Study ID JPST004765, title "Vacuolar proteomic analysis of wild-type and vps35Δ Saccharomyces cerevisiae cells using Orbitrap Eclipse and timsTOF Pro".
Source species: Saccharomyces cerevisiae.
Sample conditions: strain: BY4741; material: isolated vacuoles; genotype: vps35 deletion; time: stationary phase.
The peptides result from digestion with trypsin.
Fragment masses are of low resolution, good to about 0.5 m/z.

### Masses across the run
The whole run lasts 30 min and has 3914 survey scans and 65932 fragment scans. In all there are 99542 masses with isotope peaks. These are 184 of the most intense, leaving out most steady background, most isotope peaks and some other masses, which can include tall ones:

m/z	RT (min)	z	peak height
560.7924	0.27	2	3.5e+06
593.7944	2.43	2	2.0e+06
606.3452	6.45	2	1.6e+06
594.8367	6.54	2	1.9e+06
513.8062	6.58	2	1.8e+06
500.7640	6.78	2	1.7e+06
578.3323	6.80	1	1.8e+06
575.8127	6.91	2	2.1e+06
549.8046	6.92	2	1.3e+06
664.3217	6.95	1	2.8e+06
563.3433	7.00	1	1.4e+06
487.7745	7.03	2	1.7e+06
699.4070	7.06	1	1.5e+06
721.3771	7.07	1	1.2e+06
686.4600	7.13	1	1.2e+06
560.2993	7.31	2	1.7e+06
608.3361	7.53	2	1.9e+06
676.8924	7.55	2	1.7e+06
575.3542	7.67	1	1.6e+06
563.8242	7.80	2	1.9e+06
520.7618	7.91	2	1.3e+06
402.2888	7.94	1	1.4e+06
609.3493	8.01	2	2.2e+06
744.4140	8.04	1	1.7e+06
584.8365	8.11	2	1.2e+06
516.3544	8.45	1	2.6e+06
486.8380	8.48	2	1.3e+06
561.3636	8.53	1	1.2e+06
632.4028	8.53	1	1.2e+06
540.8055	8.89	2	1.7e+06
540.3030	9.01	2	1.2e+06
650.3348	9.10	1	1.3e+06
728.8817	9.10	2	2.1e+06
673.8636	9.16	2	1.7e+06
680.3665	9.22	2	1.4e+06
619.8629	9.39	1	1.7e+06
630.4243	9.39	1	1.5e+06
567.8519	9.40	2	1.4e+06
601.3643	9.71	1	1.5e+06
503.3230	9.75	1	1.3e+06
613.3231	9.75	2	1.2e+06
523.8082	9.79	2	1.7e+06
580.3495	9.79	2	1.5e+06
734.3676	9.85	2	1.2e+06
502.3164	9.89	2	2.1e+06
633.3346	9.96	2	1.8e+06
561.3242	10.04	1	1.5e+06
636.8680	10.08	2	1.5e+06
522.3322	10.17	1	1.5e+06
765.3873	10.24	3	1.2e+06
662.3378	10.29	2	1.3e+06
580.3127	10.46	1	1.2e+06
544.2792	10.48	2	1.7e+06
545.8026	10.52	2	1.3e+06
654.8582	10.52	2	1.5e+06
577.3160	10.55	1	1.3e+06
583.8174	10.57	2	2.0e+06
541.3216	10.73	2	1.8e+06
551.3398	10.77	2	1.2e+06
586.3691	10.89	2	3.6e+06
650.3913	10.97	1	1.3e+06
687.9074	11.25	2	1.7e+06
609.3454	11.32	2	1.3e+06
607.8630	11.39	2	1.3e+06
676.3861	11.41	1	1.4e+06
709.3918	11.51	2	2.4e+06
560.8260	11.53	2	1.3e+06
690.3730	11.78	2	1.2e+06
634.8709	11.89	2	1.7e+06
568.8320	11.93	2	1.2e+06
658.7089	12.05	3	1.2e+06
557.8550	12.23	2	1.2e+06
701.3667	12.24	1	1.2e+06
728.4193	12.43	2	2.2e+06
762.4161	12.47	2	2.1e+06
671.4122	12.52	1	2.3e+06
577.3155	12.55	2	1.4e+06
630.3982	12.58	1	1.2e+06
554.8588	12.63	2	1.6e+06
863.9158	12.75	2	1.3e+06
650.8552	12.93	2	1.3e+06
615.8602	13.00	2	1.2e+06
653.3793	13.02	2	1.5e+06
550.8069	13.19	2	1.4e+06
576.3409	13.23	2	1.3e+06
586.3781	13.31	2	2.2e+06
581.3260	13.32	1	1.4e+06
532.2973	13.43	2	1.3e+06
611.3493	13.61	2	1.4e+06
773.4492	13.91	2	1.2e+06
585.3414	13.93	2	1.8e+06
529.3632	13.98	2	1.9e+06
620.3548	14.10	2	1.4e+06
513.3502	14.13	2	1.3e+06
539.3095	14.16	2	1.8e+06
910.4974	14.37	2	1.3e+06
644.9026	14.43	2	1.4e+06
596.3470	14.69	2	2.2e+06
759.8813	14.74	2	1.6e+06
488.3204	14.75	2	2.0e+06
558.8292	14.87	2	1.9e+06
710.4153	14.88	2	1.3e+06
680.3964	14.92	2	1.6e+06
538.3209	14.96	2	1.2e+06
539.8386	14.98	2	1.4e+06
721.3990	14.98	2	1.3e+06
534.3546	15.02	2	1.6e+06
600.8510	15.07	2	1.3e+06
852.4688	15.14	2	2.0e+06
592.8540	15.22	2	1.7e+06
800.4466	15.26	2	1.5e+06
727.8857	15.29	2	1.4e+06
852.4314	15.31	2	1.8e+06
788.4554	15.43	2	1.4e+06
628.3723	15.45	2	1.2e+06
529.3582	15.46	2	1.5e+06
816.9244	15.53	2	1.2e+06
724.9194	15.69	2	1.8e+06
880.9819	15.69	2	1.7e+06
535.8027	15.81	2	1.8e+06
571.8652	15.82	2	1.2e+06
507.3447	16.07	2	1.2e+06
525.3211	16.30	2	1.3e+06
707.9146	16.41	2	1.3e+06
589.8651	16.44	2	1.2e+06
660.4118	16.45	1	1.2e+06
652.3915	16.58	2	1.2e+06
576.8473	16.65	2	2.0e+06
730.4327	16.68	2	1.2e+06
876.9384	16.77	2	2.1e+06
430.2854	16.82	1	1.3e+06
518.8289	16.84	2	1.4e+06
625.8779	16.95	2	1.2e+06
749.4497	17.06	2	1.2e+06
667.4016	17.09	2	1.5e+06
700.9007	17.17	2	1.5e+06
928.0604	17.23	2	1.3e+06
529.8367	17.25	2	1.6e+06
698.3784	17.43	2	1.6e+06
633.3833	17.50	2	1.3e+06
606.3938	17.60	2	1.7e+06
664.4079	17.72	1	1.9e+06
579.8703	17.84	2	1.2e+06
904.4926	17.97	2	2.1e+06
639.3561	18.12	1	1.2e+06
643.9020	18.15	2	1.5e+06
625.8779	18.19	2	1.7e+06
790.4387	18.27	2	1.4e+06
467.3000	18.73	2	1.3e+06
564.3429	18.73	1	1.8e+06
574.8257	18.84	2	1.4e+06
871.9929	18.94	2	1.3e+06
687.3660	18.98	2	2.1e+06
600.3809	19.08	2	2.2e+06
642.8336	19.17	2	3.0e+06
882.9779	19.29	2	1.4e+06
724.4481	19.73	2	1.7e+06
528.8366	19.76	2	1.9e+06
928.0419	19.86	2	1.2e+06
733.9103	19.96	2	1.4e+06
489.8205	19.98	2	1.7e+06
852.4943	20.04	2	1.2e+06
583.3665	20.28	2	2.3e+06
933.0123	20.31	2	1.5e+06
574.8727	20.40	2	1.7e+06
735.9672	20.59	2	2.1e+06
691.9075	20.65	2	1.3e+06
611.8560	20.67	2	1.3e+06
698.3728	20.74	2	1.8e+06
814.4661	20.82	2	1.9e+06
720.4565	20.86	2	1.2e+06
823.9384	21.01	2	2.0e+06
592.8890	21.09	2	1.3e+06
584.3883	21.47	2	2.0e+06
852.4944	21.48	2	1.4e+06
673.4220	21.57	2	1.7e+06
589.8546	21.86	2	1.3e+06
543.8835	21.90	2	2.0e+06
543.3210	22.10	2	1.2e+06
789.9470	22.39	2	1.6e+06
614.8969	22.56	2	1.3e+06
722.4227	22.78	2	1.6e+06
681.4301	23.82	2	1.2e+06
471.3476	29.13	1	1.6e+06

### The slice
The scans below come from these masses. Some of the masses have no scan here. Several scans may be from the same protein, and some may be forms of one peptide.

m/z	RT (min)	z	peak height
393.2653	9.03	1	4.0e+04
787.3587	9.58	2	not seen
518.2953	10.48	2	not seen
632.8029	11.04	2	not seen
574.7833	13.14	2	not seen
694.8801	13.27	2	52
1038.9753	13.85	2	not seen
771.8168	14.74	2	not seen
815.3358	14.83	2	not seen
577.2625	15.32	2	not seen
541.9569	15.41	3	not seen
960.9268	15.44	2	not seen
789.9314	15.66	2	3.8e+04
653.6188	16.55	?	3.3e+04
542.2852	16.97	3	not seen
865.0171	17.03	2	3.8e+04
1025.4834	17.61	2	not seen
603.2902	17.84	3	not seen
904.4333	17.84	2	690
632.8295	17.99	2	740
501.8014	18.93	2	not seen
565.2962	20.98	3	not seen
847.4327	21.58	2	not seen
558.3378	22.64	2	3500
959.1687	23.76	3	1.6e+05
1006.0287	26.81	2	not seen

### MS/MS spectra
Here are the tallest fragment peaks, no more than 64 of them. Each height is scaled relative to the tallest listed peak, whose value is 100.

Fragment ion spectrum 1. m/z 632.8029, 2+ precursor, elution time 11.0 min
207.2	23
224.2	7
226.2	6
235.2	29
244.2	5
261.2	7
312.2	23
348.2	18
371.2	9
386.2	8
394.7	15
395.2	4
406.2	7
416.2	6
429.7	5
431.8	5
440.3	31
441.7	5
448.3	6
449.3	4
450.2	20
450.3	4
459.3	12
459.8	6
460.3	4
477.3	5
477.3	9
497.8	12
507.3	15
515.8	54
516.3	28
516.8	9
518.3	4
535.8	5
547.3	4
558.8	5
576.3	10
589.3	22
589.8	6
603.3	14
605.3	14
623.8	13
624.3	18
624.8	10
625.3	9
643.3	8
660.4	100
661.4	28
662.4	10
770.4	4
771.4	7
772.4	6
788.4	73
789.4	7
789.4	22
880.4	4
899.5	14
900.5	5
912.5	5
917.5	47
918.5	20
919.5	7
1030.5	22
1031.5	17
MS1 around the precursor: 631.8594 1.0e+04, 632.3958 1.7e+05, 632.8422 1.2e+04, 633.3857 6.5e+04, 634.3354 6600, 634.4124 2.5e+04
Match: SFLEQGYQHR 0.99
Peak assignments:
207.2	23	a2
224.2	7	?
226.2	6	?
235.2	29	b2
244.2	5	?
261.2	7	?
312.2	23	y2
348.2	18	b3
371.2	9	?
386.2	8	?
394.7	15	y6 2+
395.2	4	?
406.2	7	?
416.2	6	?
429.7	5	?
431.8	5	?
440.3	31	y3
441.7	5	?
448.3	6	?
449.3	4	?
450.2	20	?
450.3	4	?
459.3	12	b4-H2O
459.8	6	?
460.3	4	?
477.3	5	?
477.3	9	b4
497.8	12	?
507.3	15	?
515.8	54	y8 2+
516.3	28	?
516.8	9	?
518.3	4	?
535.8	5	?
547.3	4	?
558.8	5	?
576.3	10	?
589.3	22	y9 2+
589.8	6	?
603.3	14	y4
605.3	14	b5
623.8	13	p-H2O 2+
624.3	18	?
624.8	10	?
625.3	9	?
643.3	8	y5-NH3
660.4	100	y5
661.4	28	y5 13C
662.4	10	b6
770.4	4	y6-H2O
771.4	7	y6-NH3
772.4	6	?
788.4	73	y6
789.4	7	y6 13C
789.4	22	?
880.4	4	?
899.5	14	y7-H2O
900.5	5	?
912.5	5	?
917.5	47	y7
918.5	20	y7 13C
919.5	7	?
1030.5	22	y8
1031.5	17	y8 13C

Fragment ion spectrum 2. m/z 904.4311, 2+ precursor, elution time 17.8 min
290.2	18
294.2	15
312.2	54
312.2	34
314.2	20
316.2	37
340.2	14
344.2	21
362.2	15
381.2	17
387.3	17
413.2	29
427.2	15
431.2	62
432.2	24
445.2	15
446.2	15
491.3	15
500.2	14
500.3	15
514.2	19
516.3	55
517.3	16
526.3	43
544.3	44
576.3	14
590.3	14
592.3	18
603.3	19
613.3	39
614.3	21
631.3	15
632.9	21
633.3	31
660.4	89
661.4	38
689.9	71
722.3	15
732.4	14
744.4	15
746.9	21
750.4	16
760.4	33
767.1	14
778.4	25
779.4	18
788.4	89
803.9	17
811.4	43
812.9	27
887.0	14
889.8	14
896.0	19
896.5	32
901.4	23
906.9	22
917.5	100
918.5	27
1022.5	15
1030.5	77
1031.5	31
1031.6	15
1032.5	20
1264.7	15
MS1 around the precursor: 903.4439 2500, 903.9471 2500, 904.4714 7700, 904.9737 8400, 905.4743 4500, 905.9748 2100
Compared with scan 1, the neutral mass is about 543.26 Da heavier. Shared peaks include that scan's y2, y4, y5, y6, y7 and y8. Moved by the same mass: scan 1's b2 to 778.4 (b7 here).
Match: SVEDLSFLEQGYQHR 0.99
Peak assignments:
290.2	18	?
294.2	15	y2-H2O
312.2	54	y2
312.2	34	?
314.2	20	?
316.2	37	b3
340.2	14	?
344.2	21	?
362.2	15	?
381.2	17	?
387.3	17	?
413.2	29	b4-H2O
427.2	15	?
431.2	62	b4
432.2	24	b4 13C
445.2	15	?
446.2	15	?
491.3	15	?
500.2	14	?
500.3	15	?
514.2	19	?
516.3	55	?
517.3	16	?
526.3	43	b5-H2O
544.3	44	b5
576.3	14	?
590.3	14	?
592.3	18	?
603.3	19	y4
613.3	39	b6-H2O
614.3	21	b6-H2O 13C
631.3	15	b6
632.9	21	y10 2+
633.3	31	?
660.4	89	y5
661.4	38	y5 13C
689.9	71	?
722.3	15	?
732.4	14	?
744.4	15	?
746.9	21	y12 2+
750.4	16	a7
760.4	33	b7-H2O
767.1	14	?
778.4	25	b7
779.4	18	?
788.4	89	y6
803.9	17	?
811.4	43	y13 2+
812.9	27	?
887.0	14	?
889.8	14	?
896.0	19	?
896.5	32	?
901.4	23	?
906.9	22	?
917.5	100	y7
918.5	27	y7 13C
1022.5	15	?
1030.5	77	y8
1031.5	31	y8 13C
1031.6	15	?
1032.5	20	?
1264.7	15	y10

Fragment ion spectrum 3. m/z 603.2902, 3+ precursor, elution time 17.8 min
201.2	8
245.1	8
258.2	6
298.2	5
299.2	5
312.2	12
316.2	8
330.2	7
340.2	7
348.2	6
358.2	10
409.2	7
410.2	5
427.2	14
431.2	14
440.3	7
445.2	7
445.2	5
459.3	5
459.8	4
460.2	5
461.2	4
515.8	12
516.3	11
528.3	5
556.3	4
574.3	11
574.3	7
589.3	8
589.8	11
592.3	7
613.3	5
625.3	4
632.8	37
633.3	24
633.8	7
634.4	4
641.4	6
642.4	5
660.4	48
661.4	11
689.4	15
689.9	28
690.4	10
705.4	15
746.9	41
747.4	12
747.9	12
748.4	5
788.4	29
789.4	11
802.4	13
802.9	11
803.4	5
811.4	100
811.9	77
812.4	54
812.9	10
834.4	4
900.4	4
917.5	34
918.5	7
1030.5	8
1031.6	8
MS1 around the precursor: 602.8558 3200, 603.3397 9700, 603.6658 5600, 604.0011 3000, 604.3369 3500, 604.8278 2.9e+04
The same neutral mass as scan 2, in a different charge state and at about the same time. Recurring here: that scan's y2, y5, y6, y7, y8, y10 2+, y12 2+ and y13 2+.
Match: SVEDLSFLEQGYQHR 0.99
Peak assignments:
201.2	8	?
245.1	8	?
258.2	6	?
298.2	5	b3-H2O
299.2	5	?
312.2	12	y2
316.2	8	b3
330.2	7	?
340.2	7	?
348.2	6	?
358.2	10	?
409.2	7	?
410.2	5	?
427.2	14	?
431.2	14	b4
440.3	7	y3
445.2	7	?
445.2	5	?
459.3	5	y7 2+
459.8	4	?
460.2	5	?
461.2	4	?
515.8	12	y8 2+
516.3	11	?
528.3	5	?
556.3	4	?
574.3	11	y14 3+ or b10 2+
574.3	7	?
589.3	8	y9 2+
589.8	11	?
592.3	7	?
613.3	5	b6-H2O
625.3	4	?
632.8	37	y10 2+
633.3	24	?
633.8	7	?
634.4	4	?
641.4	6	?
642.4	5	?
660.4	48	y5
661.4	11	y5 13C
689.4	15	y11 2+
689.9	28	?
690.4	10	?
705.4	15	?
746.9	41	y12 2+
747.4	12	?
747.9	12	?
748.4	5	?
788.4	29	y6
789.4	11	y6 13C
802.4	13	y13-H2O 2+
802.9	11	?
803.4	5	?
811.4	100	y13 2+
811.9	77	?
812.4	54	?
812.9	10	?
834.4	4	?
900.4	4	y7-NH3
917.5	34	y7
918.5	7	y7 13C
1030.5	8	y8
1031.6	8	?

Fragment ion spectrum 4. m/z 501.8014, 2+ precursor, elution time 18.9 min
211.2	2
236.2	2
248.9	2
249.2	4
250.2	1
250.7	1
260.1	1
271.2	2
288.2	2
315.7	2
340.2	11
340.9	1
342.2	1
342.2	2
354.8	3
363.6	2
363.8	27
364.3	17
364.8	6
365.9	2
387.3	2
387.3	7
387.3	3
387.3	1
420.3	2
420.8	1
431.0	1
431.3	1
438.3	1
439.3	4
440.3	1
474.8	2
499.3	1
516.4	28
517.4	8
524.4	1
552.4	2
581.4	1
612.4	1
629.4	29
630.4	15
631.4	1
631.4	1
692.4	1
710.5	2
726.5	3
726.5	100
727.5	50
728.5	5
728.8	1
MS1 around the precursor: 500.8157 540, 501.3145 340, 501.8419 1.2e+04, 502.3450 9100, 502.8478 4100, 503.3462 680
Match: YIPLEVIR 0.99
Peak assignments:
211.2	2	?
236.2	2	?
248.9	2	?
249.2	4	a2
250.2	1	?
250.7	1	?
260.1	1	?
271.2	2	?
288.2	2	?
315.7	2	?
340.2	11	?
340.9	1	?
342.2	1	?
342.2	2	?
354.8	3	y6-H2O 2+
363.6	2	?
363.8	27	y6 2+
364.3	17	?
364.8	6	?
365.9	2	?
387.3	2	?
387.3	7	y3
387.3	3	?
387.3	1	?
420.3	2	?
420.8	1	?
431.0	1	?
431.3	1	?
438.3	1	?
439.3	4	?
440.3	1	?
474.8	2	?
499.3	1	?
516.4	28	y4
517.4	8	y4 13C
524.4	1	?
552.4	2	?
581.4	1	?
612.4	1	?
629.4	29	y5
630.4	15	y5 13C
631.4	1	?
631.4	1	?
692.4	1	?
710.5	2	?
726.5	3	?
726.5	100	y6
727.5	50	y6 13C
728.5	5	?
728.8	1	?

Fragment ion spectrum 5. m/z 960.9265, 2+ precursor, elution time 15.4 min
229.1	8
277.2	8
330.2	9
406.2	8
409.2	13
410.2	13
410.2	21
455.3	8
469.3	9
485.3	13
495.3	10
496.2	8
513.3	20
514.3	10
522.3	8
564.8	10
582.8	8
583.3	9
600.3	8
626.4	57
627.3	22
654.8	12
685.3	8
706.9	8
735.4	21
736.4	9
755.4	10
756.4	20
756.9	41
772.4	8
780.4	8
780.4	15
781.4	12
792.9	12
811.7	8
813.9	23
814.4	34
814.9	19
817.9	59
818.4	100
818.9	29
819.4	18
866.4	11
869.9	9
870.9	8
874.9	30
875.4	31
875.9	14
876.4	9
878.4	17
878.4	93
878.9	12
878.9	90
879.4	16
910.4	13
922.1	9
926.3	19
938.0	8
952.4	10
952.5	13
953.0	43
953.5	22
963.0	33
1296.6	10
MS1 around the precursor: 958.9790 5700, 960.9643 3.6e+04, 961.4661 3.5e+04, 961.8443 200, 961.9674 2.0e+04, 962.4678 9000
Match: ATNPEIEQEERDVDEF 0.99
Peak assignments:
229.1	8	?
277.2	8	y2-H2O
330.2	9	?
406.2	8	?
409.2	13	?
410.2	13	?
410.2	21	y3
455.3	8	?
469.3	9	?
485.3	13	a5
495.3	10	b5-H2O
496.2	8	?
513.3	20	b5
514.3	10	?
522.3	8	?
564.8	10	?
582.8	8	?
583.3	9	?
600.3	8	?
626.4	57	b6
627.3	22	b6 13C
654.8	12	?
685.3	8	?
706.9	8	?
735.4	21	?
736.4	9	?
755.4	10	b7
756.4	20	?
756.9	41	?
772.4	8	?
780.4	8	?
780.4	15	y6
781.4	12	?
792.9	12	?
811.7	8	?
813.9	23	?
814.4	34	?
814.9	19	?
817.9	59	y13 2+
818.4	100	?
818.9	29	?
819.4	18	?
866.4	11	b8-NH3
869.9	9	?
870.9	8	?
874.9	30	y14 2+
875.4	31	?
875.9	14	?
876.4	9	?
878.4	17	?
878.4	93	b15 2+
878.9	12	?
878.9	90	?
879.4	16	?
910.4	13	?
922.1	9	?
926.3	19	?
938.0	8	?
952.4	10	?
952.5	13	?
953.0	43	?
953.5	22	?
963.0	33	?
1296.6	10	?

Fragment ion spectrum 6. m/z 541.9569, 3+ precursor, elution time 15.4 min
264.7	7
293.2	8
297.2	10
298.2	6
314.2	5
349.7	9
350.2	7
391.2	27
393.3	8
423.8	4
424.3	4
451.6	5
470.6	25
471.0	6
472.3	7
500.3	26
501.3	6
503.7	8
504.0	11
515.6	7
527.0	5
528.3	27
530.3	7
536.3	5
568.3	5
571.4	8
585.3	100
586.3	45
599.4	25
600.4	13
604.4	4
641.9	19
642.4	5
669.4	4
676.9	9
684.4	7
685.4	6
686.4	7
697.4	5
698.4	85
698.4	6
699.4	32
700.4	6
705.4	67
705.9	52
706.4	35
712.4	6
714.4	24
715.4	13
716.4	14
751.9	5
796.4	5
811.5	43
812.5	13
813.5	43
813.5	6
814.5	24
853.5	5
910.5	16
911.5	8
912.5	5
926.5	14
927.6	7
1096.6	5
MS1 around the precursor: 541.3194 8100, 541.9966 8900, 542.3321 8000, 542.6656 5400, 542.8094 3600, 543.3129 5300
Match: DVGAK(cam)WVILGHSER 0.70
Peak assignments:
264.7	7	?
293.2	8	y5 2+
297.2	10	?
298.2	6	?
314.2	5	?
349.7	9	y6 2+
350.2	7	?
391.2	27	y3
393.3	8	?
423.8	4	?
424.3	4	?
451.6	5	?
470.6	25	y12 3+
471.0	6	?
472.3	7	?
500.3	26	a5
501.3	6	?
503.7	8	?
504.0	11	y13 3+
515.6	7	?
527.0	5	?
528.3	27	y4 or b5
530.3	7	?
536.3	5	?
568.3	5	y5-NH3
571.4	8	?
585.3	100	y5
586.3	45	y5 13C
599.4	25	?
600.4	13	?
604.4	4	?
641.9	19	?
642.4	5	?
669.4	4	?
676.9	9	y11 2+
684.4	7	?
685.4	6	?
686.4	7	a6
697.4	5	?
698.4	85	y6
698.4	6	?
699.4	32	?
700.4	6	?
705.4	67	y12 2+
705.9	52	?
706.4	35	?
712.4	6	?
714.4	24	b6
715.4	13	b6 13C
716.4	14	b13-H2O 2+
751.9	5	?
796.4	5	b7-NH3
811.5	43	y7
812.5	13	y7 13C
813.5	43	b7
813.5	6	?
814.5	24	?
853.5	5	?
910.5	16	y8
911.5	8	y8 13C
912.5	5	?
926.5	14	b8
927.6	7	b8 13C
1096.6	5	?

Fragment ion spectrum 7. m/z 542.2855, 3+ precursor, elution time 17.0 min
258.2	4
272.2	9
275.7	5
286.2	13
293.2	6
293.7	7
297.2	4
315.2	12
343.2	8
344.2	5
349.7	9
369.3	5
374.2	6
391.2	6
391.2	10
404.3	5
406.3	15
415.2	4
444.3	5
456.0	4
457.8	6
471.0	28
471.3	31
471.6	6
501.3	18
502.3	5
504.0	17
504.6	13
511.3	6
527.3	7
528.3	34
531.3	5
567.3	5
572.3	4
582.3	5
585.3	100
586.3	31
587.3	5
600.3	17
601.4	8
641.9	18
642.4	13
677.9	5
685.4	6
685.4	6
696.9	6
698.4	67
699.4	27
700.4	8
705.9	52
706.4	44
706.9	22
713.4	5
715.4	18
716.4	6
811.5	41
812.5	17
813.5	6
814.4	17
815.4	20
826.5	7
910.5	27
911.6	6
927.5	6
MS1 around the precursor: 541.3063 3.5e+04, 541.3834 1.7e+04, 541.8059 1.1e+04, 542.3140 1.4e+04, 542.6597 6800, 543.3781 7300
Match: DVGAK(cm)WVILGHSER 0.65
Peak assignments:
258.2	4	?
272.2	9	b3
275.7	5	?
286.2	13	y2-H2O
293.2	6	y5 2+
293.7	7	?
297.2	4	?
315.2	12	a4
343.2	8	b4
344.2	5	?
349.7	9	?
369.3	5	?
374.2	6	y3-NH3
391.2	6	?
391.2	10	y3
404.3	5	?
406.3	15	y7 2+
415.2	4	?
444.3	5	?
456.0	4	?
457.8	6	?
471.0	28	?
471.3	31	y12 3+
471.6	6	?
501.3	18	a5
502.3	5	?
504.0	17	y13 3+
504.6	13	?
511.3	6	?
527.3	7	?
528.3	34	y4
531.3	5	?
567.3	5	y5-H2O
572.3	4	?
582.3	5	?
585.3	100	y5
586.3	31	y5 13C
587.3	5	?
600.3	17	?
601.4	8	?
641.9	18	y10 2+
642.4	13	?
677.9	5	?
685.4	6	?
685.4	6	?
696.9	6	?
698.4	67	y6
699.4	27	y6 13C
700.4	8	?
705.9	52	y12 2+
706.4	44	?
706.9	22	?
713.4	5	?
715.4	18	b6
716.4	6	b6 13C
811.5	41	y7
812.5	17	y7 13C
813.5	6	?
814.4	17	b7
815.4	20	?
826.5	7	?
910.5	27	y8
911.6	6	y8 13C
927.5	6	b8

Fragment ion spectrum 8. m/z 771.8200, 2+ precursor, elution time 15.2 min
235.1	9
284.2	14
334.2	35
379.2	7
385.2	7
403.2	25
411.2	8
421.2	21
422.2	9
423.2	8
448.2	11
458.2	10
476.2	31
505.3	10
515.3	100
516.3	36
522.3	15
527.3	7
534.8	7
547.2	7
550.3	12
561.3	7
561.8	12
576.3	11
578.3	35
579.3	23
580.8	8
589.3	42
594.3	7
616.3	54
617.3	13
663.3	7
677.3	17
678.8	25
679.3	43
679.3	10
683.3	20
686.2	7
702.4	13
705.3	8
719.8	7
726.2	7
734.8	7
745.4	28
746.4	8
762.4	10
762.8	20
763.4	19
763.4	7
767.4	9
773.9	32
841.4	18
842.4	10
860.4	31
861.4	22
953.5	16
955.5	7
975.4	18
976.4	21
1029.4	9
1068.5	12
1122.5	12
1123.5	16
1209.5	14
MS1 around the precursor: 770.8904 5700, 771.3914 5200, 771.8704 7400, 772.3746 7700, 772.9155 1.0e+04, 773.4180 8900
Match: DAFSFDDETPQDR 0.99
Peak assignments:
235.1	9	?
284.2	14	?
334.2	35	b3
379.2	7	?
385.2	7	?
403.2	25	b4-H2O
411.2	8	?
421.2	21	b4
422.2	9	?
423.2	8	?
448.2	11	?
458.2	10	?
476.2	31	?
505.3	10	?
515.3	100	y4
516.3	36	y4 13C
522.3	15	?
527.3	7	?
534.8	7	?
547.2	7	?
550.3	12	b5-H2O
561.3	7	?
561.8	12	y9 2+
576.3	11	?
578.3	35	?
579.3	23	?
580.8	8	?
589.3	42	?
594.3	7	?
616.3	54	y5
617.3	13	y5 13C
663.3	7	?
677.3	17	?
678.8	25	y11 2+
679.3	43	?
679.3	10	?
683.3	20	b6
686.2	7	?
702.4	13	?
705.3	8	?
719.8	7	?
726.2	7	?
734.8	7	?
745.4	28	y6
746.4	8	y6 13C
762.4	10	?
762.8	20	p-H2O 2+
763.4	19	?
763.4	7	?
767.4	9	?
773.9	32	?
841.4	18	?
842.4	10	?
860.4	31	y7
861.4	22	y7 13C
953.5	16	?
955.5	7	?
975.4	18	y8
976.4	21	?
1029.4	9	?
1068.5	12	?
1122.5	12	y9
1123.5	16	?
1209.5	14	y10

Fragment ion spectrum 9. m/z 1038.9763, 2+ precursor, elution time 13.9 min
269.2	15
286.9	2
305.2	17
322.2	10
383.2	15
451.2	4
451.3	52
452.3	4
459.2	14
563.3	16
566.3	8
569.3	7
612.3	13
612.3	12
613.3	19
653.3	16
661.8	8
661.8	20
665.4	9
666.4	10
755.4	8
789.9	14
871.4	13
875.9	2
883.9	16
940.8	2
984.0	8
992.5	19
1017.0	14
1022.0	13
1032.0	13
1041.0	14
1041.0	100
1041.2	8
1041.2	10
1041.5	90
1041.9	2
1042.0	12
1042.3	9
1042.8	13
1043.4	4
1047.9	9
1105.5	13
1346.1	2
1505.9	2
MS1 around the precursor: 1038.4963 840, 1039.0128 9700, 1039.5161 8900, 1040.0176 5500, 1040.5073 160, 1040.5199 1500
Match: ATNPEIEQEERDVDEFR 0.90
Peak assignments:
269.2	15	b3-H2O
286.9	2	?
305.2	17	y2-NH3
322.2	10	y2
383.2	15	?
451.2	4	?
451.3	52	y3
452.3	4	y3 13C
459.2	14	?
563.3	16	?
566.3	8	y4
569.3	7	?
612.3	13	?
612.3	12	?
613.3	19	?
653.3	16	?
661.8	8	?
661.8	20	y10 2+
665.4	9	y5
666.4	10	?
755.4	8	b7
789.9	14	?
871.4	13	?
875.9	2	?
883.9	16	?
940.8	2	?
984.0	8	?
992.5	19	?
1017.0	14	?
1022.0	13	?
1032.0	13	?
1041.0	14	?
1041.0	100	?
1041.2	8	?
1041.2	10	?
1041.5	90	?
1041.9	2	?
1042.0	12	?
1042.3	9	?
1042.8	13	?
1043.4	4	?
1047.9	9	?
1105.5	13	?
1346.1	2	?
1505.9	2	?

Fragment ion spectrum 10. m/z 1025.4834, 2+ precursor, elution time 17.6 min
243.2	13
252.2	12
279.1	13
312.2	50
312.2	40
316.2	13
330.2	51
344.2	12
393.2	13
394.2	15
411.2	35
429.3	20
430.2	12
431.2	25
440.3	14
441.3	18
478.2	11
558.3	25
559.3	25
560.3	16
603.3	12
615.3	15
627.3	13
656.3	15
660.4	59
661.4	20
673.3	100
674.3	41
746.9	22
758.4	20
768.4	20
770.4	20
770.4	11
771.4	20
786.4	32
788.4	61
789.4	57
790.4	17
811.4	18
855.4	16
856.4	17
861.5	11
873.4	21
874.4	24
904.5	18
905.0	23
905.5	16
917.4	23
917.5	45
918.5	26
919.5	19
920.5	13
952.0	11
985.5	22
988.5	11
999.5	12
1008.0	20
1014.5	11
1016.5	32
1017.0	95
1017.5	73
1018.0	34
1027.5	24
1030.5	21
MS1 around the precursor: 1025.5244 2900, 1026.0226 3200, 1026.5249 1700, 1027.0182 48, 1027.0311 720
Against scan 3, the neutral mass is about 242.10 Da heavier. Shared peaks include that scan's y2, y3, y5, y6, y7, y8, y12 2+ and y13 2+. Moved by the same mass: that scan's b3 to 558.3 (b5 here), b4 to 673.3 (b6 here).
Match: NQSVEDLSFLEQGYQHR 0.99
Peak assignments:
243.2	13	b2
252.2	12	?
279.1	13	?
312.2	50	y2
312.2	40	?
316.2	13	?
330.2	51	b3
344.2	12	?
393.2	13	?
394.2	15	?
411.2	35	b4-H2O
429.3	20	b4
430.2	12	?
431.2	25	?
440.3	14	y3
441.3	18	?
478.2	11	?
558.3	25	b5
559.3	25	?
560.3	16	?
603.3	12	y4
615.3	15	?
627.3	13	?
656.3	15	b6-NH3
660.4	59	y5
661.4	20	y5 13C
673.3	100	b6
674.3	41	b6 13C
746.9	22	y12 2+
758.4	20	a7
768.4	20	b7-H2O
770.4	20	y6-H2O
770.4	11	?
771.4	20	?
786.4	32	b7
788.4	61	y6
789.4	57	?
790.4	17	?
811.4	18	y13 2+
855.4	16	b8-H2O
856.4	17	b8-NH3
861.5	11	?
873.4	21	b8
874.4	24	?
904.5	18	y15 2+
905.0	23	?
905.5	16	?
917.4	23	?
917.5	45	y7
918.5	26	y7 13C
919.5	19	?
920.5	13	?
952.0	11	?
985.5	22	?
988.5	11	?
999.5	12	?
1008.0	20	?
1014.5	11	?
1016.5	32	p-H2O 2+
1017.0	95	?
1017.5	73	?
1018.0	34	?
1027.5	24	?
1030.5	21	y8

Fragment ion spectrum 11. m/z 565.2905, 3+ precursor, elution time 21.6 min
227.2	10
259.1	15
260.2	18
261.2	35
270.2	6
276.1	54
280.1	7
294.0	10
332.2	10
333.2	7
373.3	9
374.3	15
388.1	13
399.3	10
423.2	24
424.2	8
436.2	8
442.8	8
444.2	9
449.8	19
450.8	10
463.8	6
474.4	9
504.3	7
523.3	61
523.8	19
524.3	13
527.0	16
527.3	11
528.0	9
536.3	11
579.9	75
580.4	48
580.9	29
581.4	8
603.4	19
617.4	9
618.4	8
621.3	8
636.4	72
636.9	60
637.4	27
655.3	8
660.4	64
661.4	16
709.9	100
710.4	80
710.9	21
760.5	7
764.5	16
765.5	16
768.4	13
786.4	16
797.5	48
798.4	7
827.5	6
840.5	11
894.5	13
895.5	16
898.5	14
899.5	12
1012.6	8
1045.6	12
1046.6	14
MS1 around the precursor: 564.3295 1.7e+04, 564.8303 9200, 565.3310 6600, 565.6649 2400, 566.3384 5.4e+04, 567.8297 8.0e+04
Match: DC(cam)FIIFTHGETLLK 0.99
Peak assignments:
227.2	10	?
259.1	15	?
260.2	18	y2
261.2	35	?
270.2	6	?
276.1	54	b2
280.1	7	?
294.0	10	?
332.2	10	?
333.2	7	?
373.3	9	y3
374.3	15	?
388.1	13	?
399.3	10	y7 2+
423.2	24	b3
424.2	8	b3 13C
436.2	8	?
442.8	8	?
444.2	9	?
449.8	19	?
450.8	10	?
463.8	6	?
474.4	9	y4
504.3	7	?
523.3	61	y9 2+
523.8	19	?
524.3	13	?
527.0	16	?
527.3	11	y13 3+
528.0	9	?
536.3	11	b4
579.9	75	y10 2+
580.4	48	?
580.9	29	?
581.4	8	?
603.4	19	y5
617.4	9	?
618.4	8	?
621.3	8	a5
636.4	72	y11 2+
636.9	60	?
637.4	27	?
655.3	8	?
660.4	64	y6
661.4	16	?
709.9	100	y12 2+
710.4	80	?
710.9	21	?
760.5	7	?
764.5	16	?
765.5	16	?
768.4	13	a6
786.4	16	?
797.5	48	y7
798.4	7	y7 13C
827.5	6	?
840.5	11	?
894.5	13	?
895.5	16	?
898.5	14	y8
899.5	12	?
1012.6	8	?
1045.6	12	y9
1046.6	14	?

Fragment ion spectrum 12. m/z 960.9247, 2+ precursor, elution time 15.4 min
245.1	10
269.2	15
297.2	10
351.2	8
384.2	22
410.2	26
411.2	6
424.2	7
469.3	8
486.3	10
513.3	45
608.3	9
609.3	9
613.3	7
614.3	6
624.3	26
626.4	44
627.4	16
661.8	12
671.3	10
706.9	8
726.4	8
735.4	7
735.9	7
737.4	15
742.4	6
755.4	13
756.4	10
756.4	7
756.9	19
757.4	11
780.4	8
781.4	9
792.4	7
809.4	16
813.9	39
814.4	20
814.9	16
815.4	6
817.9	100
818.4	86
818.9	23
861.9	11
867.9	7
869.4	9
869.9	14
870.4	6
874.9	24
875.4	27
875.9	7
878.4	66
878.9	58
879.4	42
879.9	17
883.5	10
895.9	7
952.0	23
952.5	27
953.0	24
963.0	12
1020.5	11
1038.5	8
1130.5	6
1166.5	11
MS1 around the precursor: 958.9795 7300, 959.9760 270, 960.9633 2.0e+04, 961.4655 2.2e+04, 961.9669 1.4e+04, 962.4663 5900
The same precursor as scan 5 and at about the same time. Recurring here: that scan's b5, b6, b7, b15 2+, y3, y6, y13 2+ and y14 2+.
Match: ATNPEIEQEERDVDEF 0.99
Peak assignments:
245.1	10	?
269.2	15	b3-H2O
297.2	10	?
351.2	8	?
384.2	22	b4
410.2	26	y3
411.2	6	y3 13C
424.2	7	?
469.3	8	?
486.3	10	?
513.3	45	b5
608.3	9	b6-H2O
609.3	9	?
613.3	7	?
614.3	6	?
624.3	26	y5
626.4	44	b6
627.4	16	b6 13C
661.8	12	?
671.3	10	?
706.9	8	b12 2+
726.4	8	?
735.4	7	?
735.9	7	?
737.4	15	b7-H2O
742.4	6	?
755.4	13	b7
756.4	10	?
756.4	7	?
756.9	19	?
757.4	11	?
780.4	8	y6
781.4	9	?
792.4	7	?
809.4	16	?
813.9	39	b14 2+
814.4	20	?
814.9	16	?
815.4	6	?
817.9	100	y13 2+
818.4	86	?
818.9	23	?
861.9	11	?
867.9	7	?
869.4	9	?
869.9	14	?
870.4	6	?
874.9	24	y14 2+
875.4	27	?
875.9	7	?
878.4	66	b15 2+
878.9	58	?
879.4	42	?
879.9	17	?
883.5	10	b8
895.9	7	?
952.0	23	p-H2O 2+
952.5	27	?
953.0	24	?
963.0	12	?
1020.5	11	y8-H2O
1038.5	8	y8
1130.5	6	?
1166.5	11	y9

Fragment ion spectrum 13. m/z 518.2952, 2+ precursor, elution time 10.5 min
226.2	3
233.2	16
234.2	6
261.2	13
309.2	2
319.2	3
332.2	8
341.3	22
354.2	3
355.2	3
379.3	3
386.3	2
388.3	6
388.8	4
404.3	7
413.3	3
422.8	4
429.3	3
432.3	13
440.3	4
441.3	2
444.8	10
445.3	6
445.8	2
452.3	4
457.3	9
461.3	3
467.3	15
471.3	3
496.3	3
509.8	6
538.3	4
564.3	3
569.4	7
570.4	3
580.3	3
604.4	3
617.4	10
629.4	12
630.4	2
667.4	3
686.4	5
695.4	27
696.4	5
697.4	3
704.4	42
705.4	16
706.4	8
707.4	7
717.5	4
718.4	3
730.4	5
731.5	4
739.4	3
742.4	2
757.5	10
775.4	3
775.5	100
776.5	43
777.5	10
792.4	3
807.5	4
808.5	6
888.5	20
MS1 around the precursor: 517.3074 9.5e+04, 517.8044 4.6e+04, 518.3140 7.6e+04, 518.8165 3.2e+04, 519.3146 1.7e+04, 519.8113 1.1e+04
Match: FLASK(cam)LGDK 0.90
Peak assignments:
226.2	3	?
233.2	16	a2
234.2	6	?
261.2	13	b2
309.2	2	?
319.2	3	y3
332.2	8	b3
341.3	22	?
354.2	3	?
355.2	3	?
379.3	3	?
386.3	2	?
388.3	6	?
388.8	4	?
404.3	7	?
413.3	3	?
422.8	4	?
429.3	3	?
432.3	13	y4
440.3	4	?
441.3	2	?
444.8	10	y8 2+
445.3	6	?
445.8	2	?
452.3	4	?
457.3	9	?
461.3	3	?
467.3	15	?
471.3	3	?
496.3	3	?
509.8	6	?
538.3	4	?
564.3	3	?
569.4	7	?
570.4	3	?
580.3	3	?
604.4	3	b5
617.4	10	y5
629.4	12	?
630.4	2	?
667.4	3	?
686.4	5	y6-H2O
695.4	27	?
696.4	5	?
697.4	3	?
704.4	42	y6
705.4	16	y6 13C
706.4	8	?
707.4	7	?
717.5	4	b6
718.4	3	?
730.4	5	?
731.5	4	?
739.4	3	?
742.4	2	?
757.5	10	b7-NH3 or y7-H2O
775.4	3	?
775.5	100	y7
776.5	43	y7 13C
777.5	10	?
792.4	3	?
807.5	4	?
808.5	6	?
888.5	20	y8

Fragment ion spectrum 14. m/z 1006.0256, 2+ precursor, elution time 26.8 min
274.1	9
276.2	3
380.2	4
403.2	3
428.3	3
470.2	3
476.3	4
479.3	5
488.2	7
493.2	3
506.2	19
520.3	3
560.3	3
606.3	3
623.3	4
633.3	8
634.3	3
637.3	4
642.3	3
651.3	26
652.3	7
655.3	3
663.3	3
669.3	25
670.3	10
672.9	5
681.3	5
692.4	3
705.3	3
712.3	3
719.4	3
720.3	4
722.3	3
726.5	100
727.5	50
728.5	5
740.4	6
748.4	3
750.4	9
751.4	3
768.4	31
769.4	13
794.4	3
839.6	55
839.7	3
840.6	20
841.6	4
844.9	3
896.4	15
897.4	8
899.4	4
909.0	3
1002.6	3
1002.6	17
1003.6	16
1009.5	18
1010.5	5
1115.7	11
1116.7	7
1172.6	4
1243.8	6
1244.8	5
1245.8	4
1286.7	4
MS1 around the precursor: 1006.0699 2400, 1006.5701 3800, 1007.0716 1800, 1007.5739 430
Match: SADMTYVQLYIPLEVIR 0.99
Peak assignments:
274.1	9	b3
276.2	3	?
380.2	4	?
403.2	3	?
428.3	3	?
470.2	3	?
476.3	4	?
479.3	5	?
488.2	7	b5-H2O
493.2	3	?
506.2	19	b5
520.3	3	?
560.3	3	?
606.3	3	?
623.3	4	?
633.3	8	?
634.3	3	?
637.3	4	?
642.3	3	?
651.3	26	b6-H2O
652.3	7	?
655.3	3	?
663.3	3	?
669.3	25	b6
670.3	10	b6 13C
672.9	5	?
681.3	5	?
692.4	3	?
705.3	3	?
712.3	3	?
719.4	3	?
720.3	4	?
722.3	3	?
726.5	100	y6
727.5	50	y6 13C
728.5	5	?
740.4	6	a7
748.4	3	?
750.4	9	b7-H2O
751.4	3	?
768.4	31	b7
769.4	13	b7 13C
794.4	3	?
839.6	55	y7
839.7	3	?
840.6	20	?
841.6	4	?
844.9	3	?
896.4	15	b8
897.4	8	b8 13C
899.4	4	?
909.0	3	?
1002.6	3	?
1002.6	17	y8
1003.6	16	?
1009.5	18	b9
1010.5	5	b9 13C
1115.7	11	y9
1116.7	7	y9 13C
1172.6	4	b10
1243.8	6	y10
1244.8	5	y10 13C
1245.8	4	?
1286.7	4	?

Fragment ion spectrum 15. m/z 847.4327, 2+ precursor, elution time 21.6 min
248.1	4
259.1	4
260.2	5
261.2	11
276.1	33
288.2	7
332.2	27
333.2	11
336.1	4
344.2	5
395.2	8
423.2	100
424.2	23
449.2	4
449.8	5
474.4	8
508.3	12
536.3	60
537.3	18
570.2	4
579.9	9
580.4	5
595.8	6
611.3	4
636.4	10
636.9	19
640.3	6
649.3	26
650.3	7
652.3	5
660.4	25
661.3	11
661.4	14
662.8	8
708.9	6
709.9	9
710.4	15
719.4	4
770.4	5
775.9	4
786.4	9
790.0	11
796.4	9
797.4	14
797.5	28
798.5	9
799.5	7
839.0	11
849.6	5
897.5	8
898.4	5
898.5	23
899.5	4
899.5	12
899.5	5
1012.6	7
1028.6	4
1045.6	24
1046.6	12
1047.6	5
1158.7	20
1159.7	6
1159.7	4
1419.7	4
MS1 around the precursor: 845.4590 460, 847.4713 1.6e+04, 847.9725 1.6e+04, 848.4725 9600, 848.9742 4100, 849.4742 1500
The same neutral mass as scan 11, in a different charge state and at about the same time. The peaks in common include scan 11's y4, y6, y7, y8, y9, y10 2+, y11 2+ and y12 2+.
Match: DC(cam)FIIFTHGETLLK 0.99
Peak assignments:
248.1	4	a2
259.1	4	b2-NH3
260.2	5	y2
261.2	11	?
276.1	33	b2
288.2	7	?
332.2	27	?
333.2	11	?
336.1	4	?
344.2	5	?
395.2	8	a3
423.2	100	b3
424.2	23	b3 13C
449.2	4	?
449.8	5	y8 2+
474.4	8	y4
508.3	12	a4
536.3	60	b4
537.3	18	b4 13C
570.2	4	?
579.9	9	y10 2+
580.4	5	?
595.8	6	?
611.3	4	?
636.4	10	y11 2+
636.9	19	?
640.3	6	?
649.3	26	b5
650.3	7	b5 13C
652.3	5	?
660.4	25	y6
661.3	11	y6 13C
661.4	14	?
662.8	8	?
708.9	6	?
709.9	9	y12 2+
710.4	15	?
719.4	4	?
770.4	5	?
775.9	4	?
786.4	9	?
790.0	11	y13 2+
796.4	9	b6
797.4	14	?
797.5	28	y7
798.5	9	y7 13C
799.5	7	?
839.0	11	?
849.6	5	?
897.5	8	b7
898.4	5	?
898.5	23	y8
899.5	4	y8 13C
899.5	12	?
899.5	5	?
1012.6	7	?
1028.6	4	y9-NH3
1045.6	24	y9
1046.6	12	y9 13C
1047.6	5	?
1158.7	20	y10
1159.7	6	y10 13C
1159.7	4	?
1419.7	4	?

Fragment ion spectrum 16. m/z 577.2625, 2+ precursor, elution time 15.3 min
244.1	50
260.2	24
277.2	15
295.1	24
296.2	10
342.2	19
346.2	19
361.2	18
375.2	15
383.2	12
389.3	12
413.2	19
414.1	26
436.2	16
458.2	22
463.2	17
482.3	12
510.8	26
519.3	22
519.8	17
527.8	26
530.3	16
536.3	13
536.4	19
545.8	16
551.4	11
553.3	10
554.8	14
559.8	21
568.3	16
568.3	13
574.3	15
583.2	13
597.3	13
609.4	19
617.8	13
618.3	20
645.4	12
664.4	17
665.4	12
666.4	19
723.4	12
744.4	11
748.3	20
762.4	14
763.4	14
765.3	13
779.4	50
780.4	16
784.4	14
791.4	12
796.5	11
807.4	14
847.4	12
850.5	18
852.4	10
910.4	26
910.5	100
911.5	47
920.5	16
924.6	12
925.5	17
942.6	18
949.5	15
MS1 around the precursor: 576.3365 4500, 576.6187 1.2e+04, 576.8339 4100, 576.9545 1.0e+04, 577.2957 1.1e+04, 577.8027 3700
Match: DQMDQFELK 0.99
Peak assignments:
244.1	50	b2
260.2	24	y2
277.2	15	?
295.1	24	?
296.2	10	?
342.2	19	?
346.2	19	?
361.2	18	?
375.2	15	b3
383.2	12	?
389.3	12	y3
413.2	19	?
414.1	26	?
436.2	16	?
458.2	22	?
463.2	17	?
482.3	12	?
510.8	26	?
519.3	22	?
519.8	17	y8 2+
527.8	26	?
530.3	16	?
536.3	13	?
536.4	19	y4
545.8	16	?
551.4	11	?
553.3	10	?
554.8	14	?
559.8	21	?
568.3	16	p-H2O 2+
568.3	13	?
574.3	15	?
583.2	13	?
597.3	13	?
609.4	19	?
617.8	13	?
618.3	20	b5
645.4	12	?
664.4	17	y5
665.4	12	?
666.4	19	?
723.4	12	?
744.4	11	?
748.3	20	b6-NH3
762.4	14	y6-NH3
763.4	14	?
765.3	13	b6
779.4	50	y6
780.4	16	y6 13C
784.4	14	?
791.4	12	?
796.5	11	?
807.4	14	?
847.4	12	?
850.5	18	?
852.4	10	?
910.4	26	?
910.5	100	y7
911.5	47	y7 13C
920.5	16	?
924.6	12	?
925.5	17	?
942.6	18	?
949.5	15	?

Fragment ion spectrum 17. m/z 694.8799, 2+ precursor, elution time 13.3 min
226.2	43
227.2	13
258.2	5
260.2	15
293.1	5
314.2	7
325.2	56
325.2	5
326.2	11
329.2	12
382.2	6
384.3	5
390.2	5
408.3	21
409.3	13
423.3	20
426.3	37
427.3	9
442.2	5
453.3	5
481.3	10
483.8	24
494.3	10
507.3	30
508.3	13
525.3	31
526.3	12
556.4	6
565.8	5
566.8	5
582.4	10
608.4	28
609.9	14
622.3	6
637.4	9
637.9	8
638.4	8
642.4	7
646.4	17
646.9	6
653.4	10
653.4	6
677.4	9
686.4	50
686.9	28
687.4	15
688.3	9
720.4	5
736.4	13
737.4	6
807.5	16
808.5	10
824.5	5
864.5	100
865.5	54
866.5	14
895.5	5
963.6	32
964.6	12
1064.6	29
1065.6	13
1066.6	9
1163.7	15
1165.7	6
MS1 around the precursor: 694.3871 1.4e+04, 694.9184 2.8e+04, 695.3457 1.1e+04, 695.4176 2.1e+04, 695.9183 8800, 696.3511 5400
Match: PQVTVGAQNAYLK 0.99
Peak assignments:
226.2	43	b2
227.2	13	?
258.2	5	?
260.2	15	y2
293.1	5	?
314.2	7	?
325.2	56	b3
325.2	5	?
326.2	11	?
329.2	12	?
382.2	6	?
384.3	5	?
390.2	5	?
408.3	21	b4-H2O
409.3	13	?
423.3	20	y3
426.3	37	b4
427.3	9	b4 13C
442.2	5	?
453.3	5	?
481.3	10	?
483.8	24	?
494.3	10	y4
507.3	30	b5-H2O
508.3	13	?
525.3	31	b5
526.3	12	b5 13C
556.4	6	?
565.8	5	?
566.8	5	?
582.4	10	b6
608.4	28	y5
609.9	14	?
622.3	6	?
637.4	9	y12-H2O 2+
637.9	8	?
638.4	8	?
642.4	7	?
646.4	17	y12 2+
646.9	6	?
653.4	10	b7
653.4	6	?
677.4	9	?
686.4	50	?
686.9	28	?
687.4	15	?
688.3	9	?
720.4	5	?
736.4	13	y6
737.4	6	y6 13C
807.5	16	y7
808.5	10	y7 13C
824.5	5	?
864.5	100	y8
865.5	54	y8 13C
866.5	14	?
895.5	5	b9
963.6	32	y9
964.6	12	y9 13C
1064.6	29	y10
1065.6	13	y10 13C
1066.6	9	?
1163.7	15	y11
1165.7	6	?

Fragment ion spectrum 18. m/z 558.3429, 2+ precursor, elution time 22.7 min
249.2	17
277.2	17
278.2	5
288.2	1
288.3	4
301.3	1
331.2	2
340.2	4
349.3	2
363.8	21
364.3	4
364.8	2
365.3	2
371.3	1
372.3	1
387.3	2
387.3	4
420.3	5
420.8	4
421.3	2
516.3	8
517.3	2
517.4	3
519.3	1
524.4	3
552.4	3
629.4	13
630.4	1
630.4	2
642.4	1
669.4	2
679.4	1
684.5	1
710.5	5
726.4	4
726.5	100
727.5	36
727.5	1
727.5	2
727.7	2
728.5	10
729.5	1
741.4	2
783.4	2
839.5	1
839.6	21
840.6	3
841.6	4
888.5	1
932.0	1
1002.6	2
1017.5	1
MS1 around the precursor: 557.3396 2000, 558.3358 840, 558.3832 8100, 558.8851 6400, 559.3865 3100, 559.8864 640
Against scan 4, the neutral mass is about 113.08 Da heavier. Shared peaks include scan 4's y3, y4, y5, y6 and y6 2+.
Match: LYIPLEVIR 0.99
Peak assignments:
249.2	17	a2
277.2	17	b2
278.2	5	?
288.2	1	?
288.3	4	y2
301.3	1	?
331.2	2	?
340.2	4	?
349.3	2	?
363.8	21	y6 2+
364.3	4	?
364.8	2	?
365.3	2	?
371.3	1	?
372.3	1	?
387.3	2	?
387.3	4	y3
420.3	5	y7 2+
420.8	4	?
421.3	2	?
516.3	8	y4
517.3	2	y4 13C
517.4	3	?
519.3	1	?
524.4	3	?
552.4	3	?
629.4	13	y5
630.4	1	y5 13C
630.4	2	?
642.4	1	?
669.4	2	?
679.4	1	?
684.5	1	?
710.5	5	?
726.4	4	?
726.5	100	y6
727.5	36	y6 13C
727.5	1	?
727.5	2	?
727.7	2	?
728.5	10	?
729.5	1	?
741.4	2	?
783.4	2	?
839.5	1	?
839.6	21	y7
840.6	3	y7 13C
841.6	4	?
888.5	1	?
932.0	1	?
1002.6	2	?
1017.5	1	?

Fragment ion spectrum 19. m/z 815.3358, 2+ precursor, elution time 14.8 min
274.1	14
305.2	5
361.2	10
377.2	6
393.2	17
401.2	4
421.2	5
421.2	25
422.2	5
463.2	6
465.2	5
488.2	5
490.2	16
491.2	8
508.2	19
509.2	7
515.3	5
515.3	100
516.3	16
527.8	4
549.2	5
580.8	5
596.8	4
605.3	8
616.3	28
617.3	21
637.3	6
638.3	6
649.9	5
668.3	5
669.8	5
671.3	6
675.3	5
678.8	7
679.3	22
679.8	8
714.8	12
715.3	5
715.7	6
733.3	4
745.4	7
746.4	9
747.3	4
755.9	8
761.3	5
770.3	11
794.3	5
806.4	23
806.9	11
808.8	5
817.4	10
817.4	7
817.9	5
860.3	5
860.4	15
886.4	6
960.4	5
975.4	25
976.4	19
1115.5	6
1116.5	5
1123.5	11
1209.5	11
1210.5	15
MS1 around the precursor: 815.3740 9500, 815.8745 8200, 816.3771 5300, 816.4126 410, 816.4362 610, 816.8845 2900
Compared with scan 8, the neutral mass is about 87.03 Da heavier. The peaks in common include scan 8's y4, y5, y6, y7, y8, y10 and y11 2+. Moved by the same mass, divided by the ion's charge: scan 8's b3 to 421.2 (b4 here), b4 to 508.2 (b5 here), b6 to 770.3 (b7 here), y9 2+ to 605.3 (y10 2+ here).
Match: SDAFSFDDETPQDR 0.99
Peak assignments:
274.1	14	b3
305.2	5	?
361.2	10	?
377.2	6	?
393.2	17	a4
401.2	4	y3-NH3
421.2	5	?
421.2	25	b4
422.2	5	b4 13C
463.2	6	?
465.2	5	?
488.2	5	y8 2+
490.2	16	b5-H2O
491.2	8	?
508.2	19	b5
509.2	7	b5 13C
515.3	5	?
515.3	100	y4
516.3	16	y4 13C
527.8	4	?
549.2	5	?
580.8	5	?
596.8	4	?
605.3	8	y10 2+
616.3	28	y5
617.3	21	?
637.3	6	b6-H2O
638.3	6	b6-NH3
649.9	5	?
668.3	5	?
669.8	5	?
671.3	6	?
675.3	5	?
678.8	7	y11 2+
679.3	22	?
679.8	8	?
714.8	12	?
715.3	5	?
715.7	6	?
733.3	4	?
745.4	7	y6
746.4	9	?
747.3	4	?
755.9	8	?
761.3	5	?
770.3	11	b7
794.3	5	?
806.4	23	p-H2O 2+
806.9	11	?
808.8	5	?
817.4	10	?
817.4	7	?
817.9	5	?
860.3	5	?
860.4	15	y7
886.4	6	?
960.4	5	?
975.4	25	y8
976.4	19	y8 13C
1115.5	6	b10
1116.5	5	b10 13C
1123.5	11	?
1209.5	11	y10
1210.5	15	?

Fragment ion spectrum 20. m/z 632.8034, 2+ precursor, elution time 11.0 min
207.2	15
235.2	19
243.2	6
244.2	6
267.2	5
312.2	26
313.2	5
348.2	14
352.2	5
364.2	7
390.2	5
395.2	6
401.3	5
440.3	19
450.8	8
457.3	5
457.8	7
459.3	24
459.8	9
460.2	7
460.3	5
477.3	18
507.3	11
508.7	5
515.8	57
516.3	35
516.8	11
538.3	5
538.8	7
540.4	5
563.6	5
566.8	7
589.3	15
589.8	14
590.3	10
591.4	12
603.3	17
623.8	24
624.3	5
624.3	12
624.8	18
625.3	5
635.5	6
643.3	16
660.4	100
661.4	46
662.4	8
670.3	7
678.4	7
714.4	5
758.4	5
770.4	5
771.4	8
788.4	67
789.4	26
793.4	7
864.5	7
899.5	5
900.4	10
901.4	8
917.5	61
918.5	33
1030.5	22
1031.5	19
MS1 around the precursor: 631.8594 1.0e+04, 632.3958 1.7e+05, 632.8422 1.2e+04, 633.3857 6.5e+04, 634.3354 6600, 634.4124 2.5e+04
The same precursor as scan 1 and at about the same time. The peaks in common include scan 1's y3, y4, y5, y6, y7, y8, y8 2+ and y9 2+.
Match: SFLEQGYQHR 0.99
Peak assignments:
207.2	15	a2
235.2	19	b2
243.2	6	?
244.2	6	?
267.2	5	?
312.2	26	y2
313.2	5	?
348.2	14	b3
352.2	5	?
364.2	7	?
390.2	5	?
395.2	6	?
401.3	5	?
440.3	19	y3
450.8	8	?
457.3	5	?
457.8	7	?
459.3	24	b4-H2O
459.8	9	?
460.2	7	?
460.3	5	?
477.3	18	b4
507.3	11	?
508.7	5	?
515.8	57	y8 2+
516.3	35	?
516.8	11	?
538.3	5	?
538.8	7	?
540.4	5	?
563.6	5	?
566.8	7	?
589.3	15	y9 2+
589.8	14	?
590.3	10	?
591.4	12	?
603.3	17	y4
623.8	24	p-H2O 2+
624.3	5	?
624.3	12	?
624.8	18	?
625.3	5	?
635.5	6	?
643.3	16	y5-NH3
660.4	100	y5
661.4	46	y5 13C
662.4	8	b6
670.3	7	?
678.4	7	?
714.4	5	?
758.4	5	?
770.4	5	y6-H2O
771.4	8	y6-NH3
788.4	67	y6
789.4	26	y6 13C
793.4	7	?
864.5	7	?
899.5	5	y7-H2O
900.4	10	y7-NH3
901.4	8	?
917.5	61	y7
918.5	33	y7 13C
1030.5	22	y8
1031.5	19	?

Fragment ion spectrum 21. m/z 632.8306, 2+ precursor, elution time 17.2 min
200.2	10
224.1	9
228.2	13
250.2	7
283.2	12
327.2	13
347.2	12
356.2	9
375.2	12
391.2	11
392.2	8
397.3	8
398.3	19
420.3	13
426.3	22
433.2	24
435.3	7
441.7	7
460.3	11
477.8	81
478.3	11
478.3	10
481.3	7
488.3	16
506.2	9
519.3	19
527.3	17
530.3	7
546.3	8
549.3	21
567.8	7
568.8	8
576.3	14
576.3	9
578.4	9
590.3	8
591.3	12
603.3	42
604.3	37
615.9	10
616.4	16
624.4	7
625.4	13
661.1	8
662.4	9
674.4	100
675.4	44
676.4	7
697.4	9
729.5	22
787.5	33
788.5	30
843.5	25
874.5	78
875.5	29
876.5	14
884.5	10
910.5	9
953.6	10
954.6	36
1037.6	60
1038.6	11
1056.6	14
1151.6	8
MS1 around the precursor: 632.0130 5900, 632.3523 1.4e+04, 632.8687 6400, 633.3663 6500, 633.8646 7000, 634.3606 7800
Match: INYSLADLEAR 0.99
Peak assignments:
200.2	10	a2
224.1	9	?
228.2	13	b2
250.2	7	?
283.2	12	?
327.2	13	?
347.2	12	?
356.2	9	?
375.2	12	y3
391.2	11	b3
392.2	8	?
397.3	8	?
398.3	19	?
420.3	13	?
426.3	22	?
433.2	24	?
435.3	7	?
441.7	7	?
460.3	11	b4-H2O
477.8	81	?
478.3	11	b4
478.3	10	?
481.3	7	?
488.3	16	y4
506.2	9	?
519.3	19	y9 2+
527.3	17	?
530.3	7	?
546.3	8	?
549.3	21	?
567.8	7	?
568.8	8	?
576.3	14	y10 2+
576.3	9	?
578.4	9	?
590.3	8	?
591.3	12	b5
603.3	42	y5
604.3	37	?
615.9	10	?
616.4	16	?
624.4	7	?
625.4	13	?
661.1	8	?
662.4	9	b6
674.4	100	y6
675.4	44	y6 13C
676.4	7	?
697.4	9	?
729.5	22	?
787.5	33	y7
788.5	30	?
843.5	25	?
874.5	78	y8
875.5	29	y8 13C
876.5	14	?
884.5	10	?
910.5	9	?
953.6	10	?
954.6	36	?
1037.6	60	y9
1038.6	11	y9 13C
1056.6	14	?
1151.6	8	y10

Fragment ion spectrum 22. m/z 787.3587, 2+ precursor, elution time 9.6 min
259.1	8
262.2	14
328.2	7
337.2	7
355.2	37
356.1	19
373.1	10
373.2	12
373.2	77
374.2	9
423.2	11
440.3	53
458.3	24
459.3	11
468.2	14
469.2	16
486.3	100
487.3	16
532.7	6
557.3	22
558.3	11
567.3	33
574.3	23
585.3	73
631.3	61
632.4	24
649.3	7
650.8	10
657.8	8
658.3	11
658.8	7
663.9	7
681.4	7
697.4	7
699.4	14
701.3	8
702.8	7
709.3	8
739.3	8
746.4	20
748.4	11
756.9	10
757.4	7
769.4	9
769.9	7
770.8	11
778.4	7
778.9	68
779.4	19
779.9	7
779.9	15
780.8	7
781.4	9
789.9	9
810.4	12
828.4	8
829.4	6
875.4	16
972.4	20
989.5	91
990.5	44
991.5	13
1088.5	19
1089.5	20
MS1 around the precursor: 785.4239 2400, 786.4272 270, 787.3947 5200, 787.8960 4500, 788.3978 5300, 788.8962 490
Match: EENIVNEDGPNTSR 0.99
Peak assignments:
259.1	8	b2
262.2	14	y2
328.2	7	?
337.2	7	?
355.2	37	b3-H2O
356.1	19	?
373.1	10	?
373.2	12	?
373.2	77	b3
374.2	9	b3 13C
423.2	11	?
440.3	53	?
458.3	24	a4
459.3	11	?
468.2	14	b4-H2O
469.2	16	b4-NH3
486.3	100	b4
487.3	16	b4 13C
532.7	6	?
557.3	22	a5 or y5-NH3
558.3	11	?
567.3	33	b5-H2O
574.3	23	y5
585.3	73	b5
631.3	61	y6
632.4	24	y6 13C
649.3	7	y12-H2O 2+
650.8	10	?
657.8	8	?
658.3	11	y12 2+
658.8	7	?
663.9	7	?
681.4	7	b6-H2O
697.4	7	?
699.4	14	b6
701.3	8	?
702.8	7	?
709.3	8	?
739.3	8	?
746.4	20	y7
748.4	11	?
756.9	10	?
757.4	7	?
769.4	9	?
769.9	7	?
770.8	11	?
778.4	7	p-H2O 2+
778.9	68	?
779.4	19	?
779.9	7	?
779.9	15	?
780.8	7	?
781.4	9	?
789.9	9	?
810.4	12	b7-H2O
828.4	8	b7
829.4	6	?
875.4	16	y8
972.4	20	y9-NH3 or a9
989.5	91	y9
990.5	44	y9 13C
991.5	13	?
1088.5	19	y10
1089.5	20	?

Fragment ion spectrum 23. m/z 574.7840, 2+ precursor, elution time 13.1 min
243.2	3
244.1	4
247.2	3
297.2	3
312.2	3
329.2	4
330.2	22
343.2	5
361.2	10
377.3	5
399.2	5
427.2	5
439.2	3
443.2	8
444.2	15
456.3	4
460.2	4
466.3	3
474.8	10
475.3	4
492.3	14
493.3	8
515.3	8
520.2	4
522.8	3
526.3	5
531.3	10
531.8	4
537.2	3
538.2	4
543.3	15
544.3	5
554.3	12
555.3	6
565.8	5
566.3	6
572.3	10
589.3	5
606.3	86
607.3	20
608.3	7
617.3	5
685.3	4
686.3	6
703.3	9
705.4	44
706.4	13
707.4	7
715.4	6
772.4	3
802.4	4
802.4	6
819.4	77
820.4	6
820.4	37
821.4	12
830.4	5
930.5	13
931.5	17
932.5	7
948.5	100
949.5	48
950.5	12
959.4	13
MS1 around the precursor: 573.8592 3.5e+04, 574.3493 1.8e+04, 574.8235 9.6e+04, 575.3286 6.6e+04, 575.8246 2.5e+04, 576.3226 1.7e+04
Match: SLENVNDMVK 0.99
Peak assignments:
243.2	3	?
244.1	4	?
247.2	3	?
297.2	3	?
312.2	3	b3-H2O
329.2	4	?
330.2	22	b3
343.2	5	?
361.2	10	?
377.3	5	y3
399.2	5	?
427.2	5	b4-NH3
439.2	3	?
443.2	8	?
444.2	15	b4
456.3	4	?
460.2	4	?
466.3	3	?
474.8	10	y8 2+
475.3	4	?
492.3	14	y4
493.3	8	?
515.3	8	a5
520.2	4	?
522.8	3	?
526.3	5	b5-NH3
531.3	10	y9 2+
531.8	4	?
537.2	3	?
538.2	4	?
543.3	15	b5
544.3	5	b5 13C
554.3	12	?
555.3	6	?
565.8	5	p-H2O 2+
566.3	6	?
572.3	10	?
589.3	5	y5-NH3
606.3	86	y5
607.3	20	y5 13C
608.3	7	?
617.3	5	?
685.3	4	?
686.3	6	?
703.3	9	?
705.4	44	y6
706.4	13	y6 13C
707.4	7	?
715.4	6	?
772.4	3	b7
802.4	4	?
802.4	6	y7-NH3
819.4	77	y7
820.4	6	y7 13C
820.4	37	?
821.4	12	?
830.4	5	?
930.5	13	y8-H2O
931.5	17	y8-NH3
932.5	7	y8-NH3 13C
948.5	100	y8
949.5	48	y8 13C
950.5	12	?
959.4	13	?

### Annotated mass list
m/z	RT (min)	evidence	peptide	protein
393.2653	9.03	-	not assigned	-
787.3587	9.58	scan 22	EENIVNEDGPNTSR	CBF2
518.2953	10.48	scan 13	FLASK(cam)LGDK	TPI1
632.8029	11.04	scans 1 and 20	SFLEQGYQHR	STV1
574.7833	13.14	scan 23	SLENVNDMVK	STV1
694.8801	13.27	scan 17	PQVTVGAQNAYLK	TPI1
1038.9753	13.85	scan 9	ATNPEIEQEERDVDEFR	STV1
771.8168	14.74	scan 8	DAFSFDDETPQDR	STV1
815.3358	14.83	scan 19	SDAFSFDDETPQDR	STV1
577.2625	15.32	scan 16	DQMDQFELK	CBF2
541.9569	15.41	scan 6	DVGAK(cam)WVILGHSER (uncertain)	TPI1, if the peptide is right
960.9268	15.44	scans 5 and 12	ATNPEIEQEERDVDEF	STV1
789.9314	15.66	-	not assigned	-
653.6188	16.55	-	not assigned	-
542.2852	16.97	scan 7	DVGAK(cm)WVILGHSER (uncertain)	TPI1, if the peptide is right
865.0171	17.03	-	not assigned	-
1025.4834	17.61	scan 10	NQSVEDLSFLEQGYQHR	STV1
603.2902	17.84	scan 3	SVEDLSFLEQGYQHR	STV1
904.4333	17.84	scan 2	SVEDLSFLEQGYQHR	STV1
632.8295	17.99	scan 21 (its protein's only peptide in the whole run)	INYSLADLEAR	VPS71 (rests on one peptide)
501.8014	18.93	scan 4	YIPLEVIR	STV1
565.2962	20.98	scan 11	DC(cam)FIIFTHGETLLK	STV1
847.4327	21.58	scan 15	DC(cam)FIIFTHGETLLK	STV1
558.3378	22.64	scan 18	LYIPLEVIR	STV1
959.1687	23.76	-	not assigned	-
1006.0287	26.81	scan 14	SADMTYVQLYIPLEVIR	STV1

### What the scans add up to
- Scans 1, 2, 3, 4, 5, 8, 9, 10, 11, 12, 14, 15, 18, 19, 20 and 23: 12 peptides of V-type proton ATPase subunit a, Golgi isoform (STV1, P37296). These scans cover residues 10-26, 112-121, 171-187, 198-211, 221-237 and 285-298 of its 890 residues.
- Scans 13 and 17: 2 peptides of Triosephosphate isomerase (TPI1, P00942). These scans cover residues 57-69 and 191-199 of its 248 residues. Scans 6 and 7 may belong here too.
- Scans 16 and 22: 2 peptides of Centromere DNA-binding protein complex CBF3 subunit A (CBF2, P32504). These scans cover residues 653-666 and 739-747 of its 956 residues.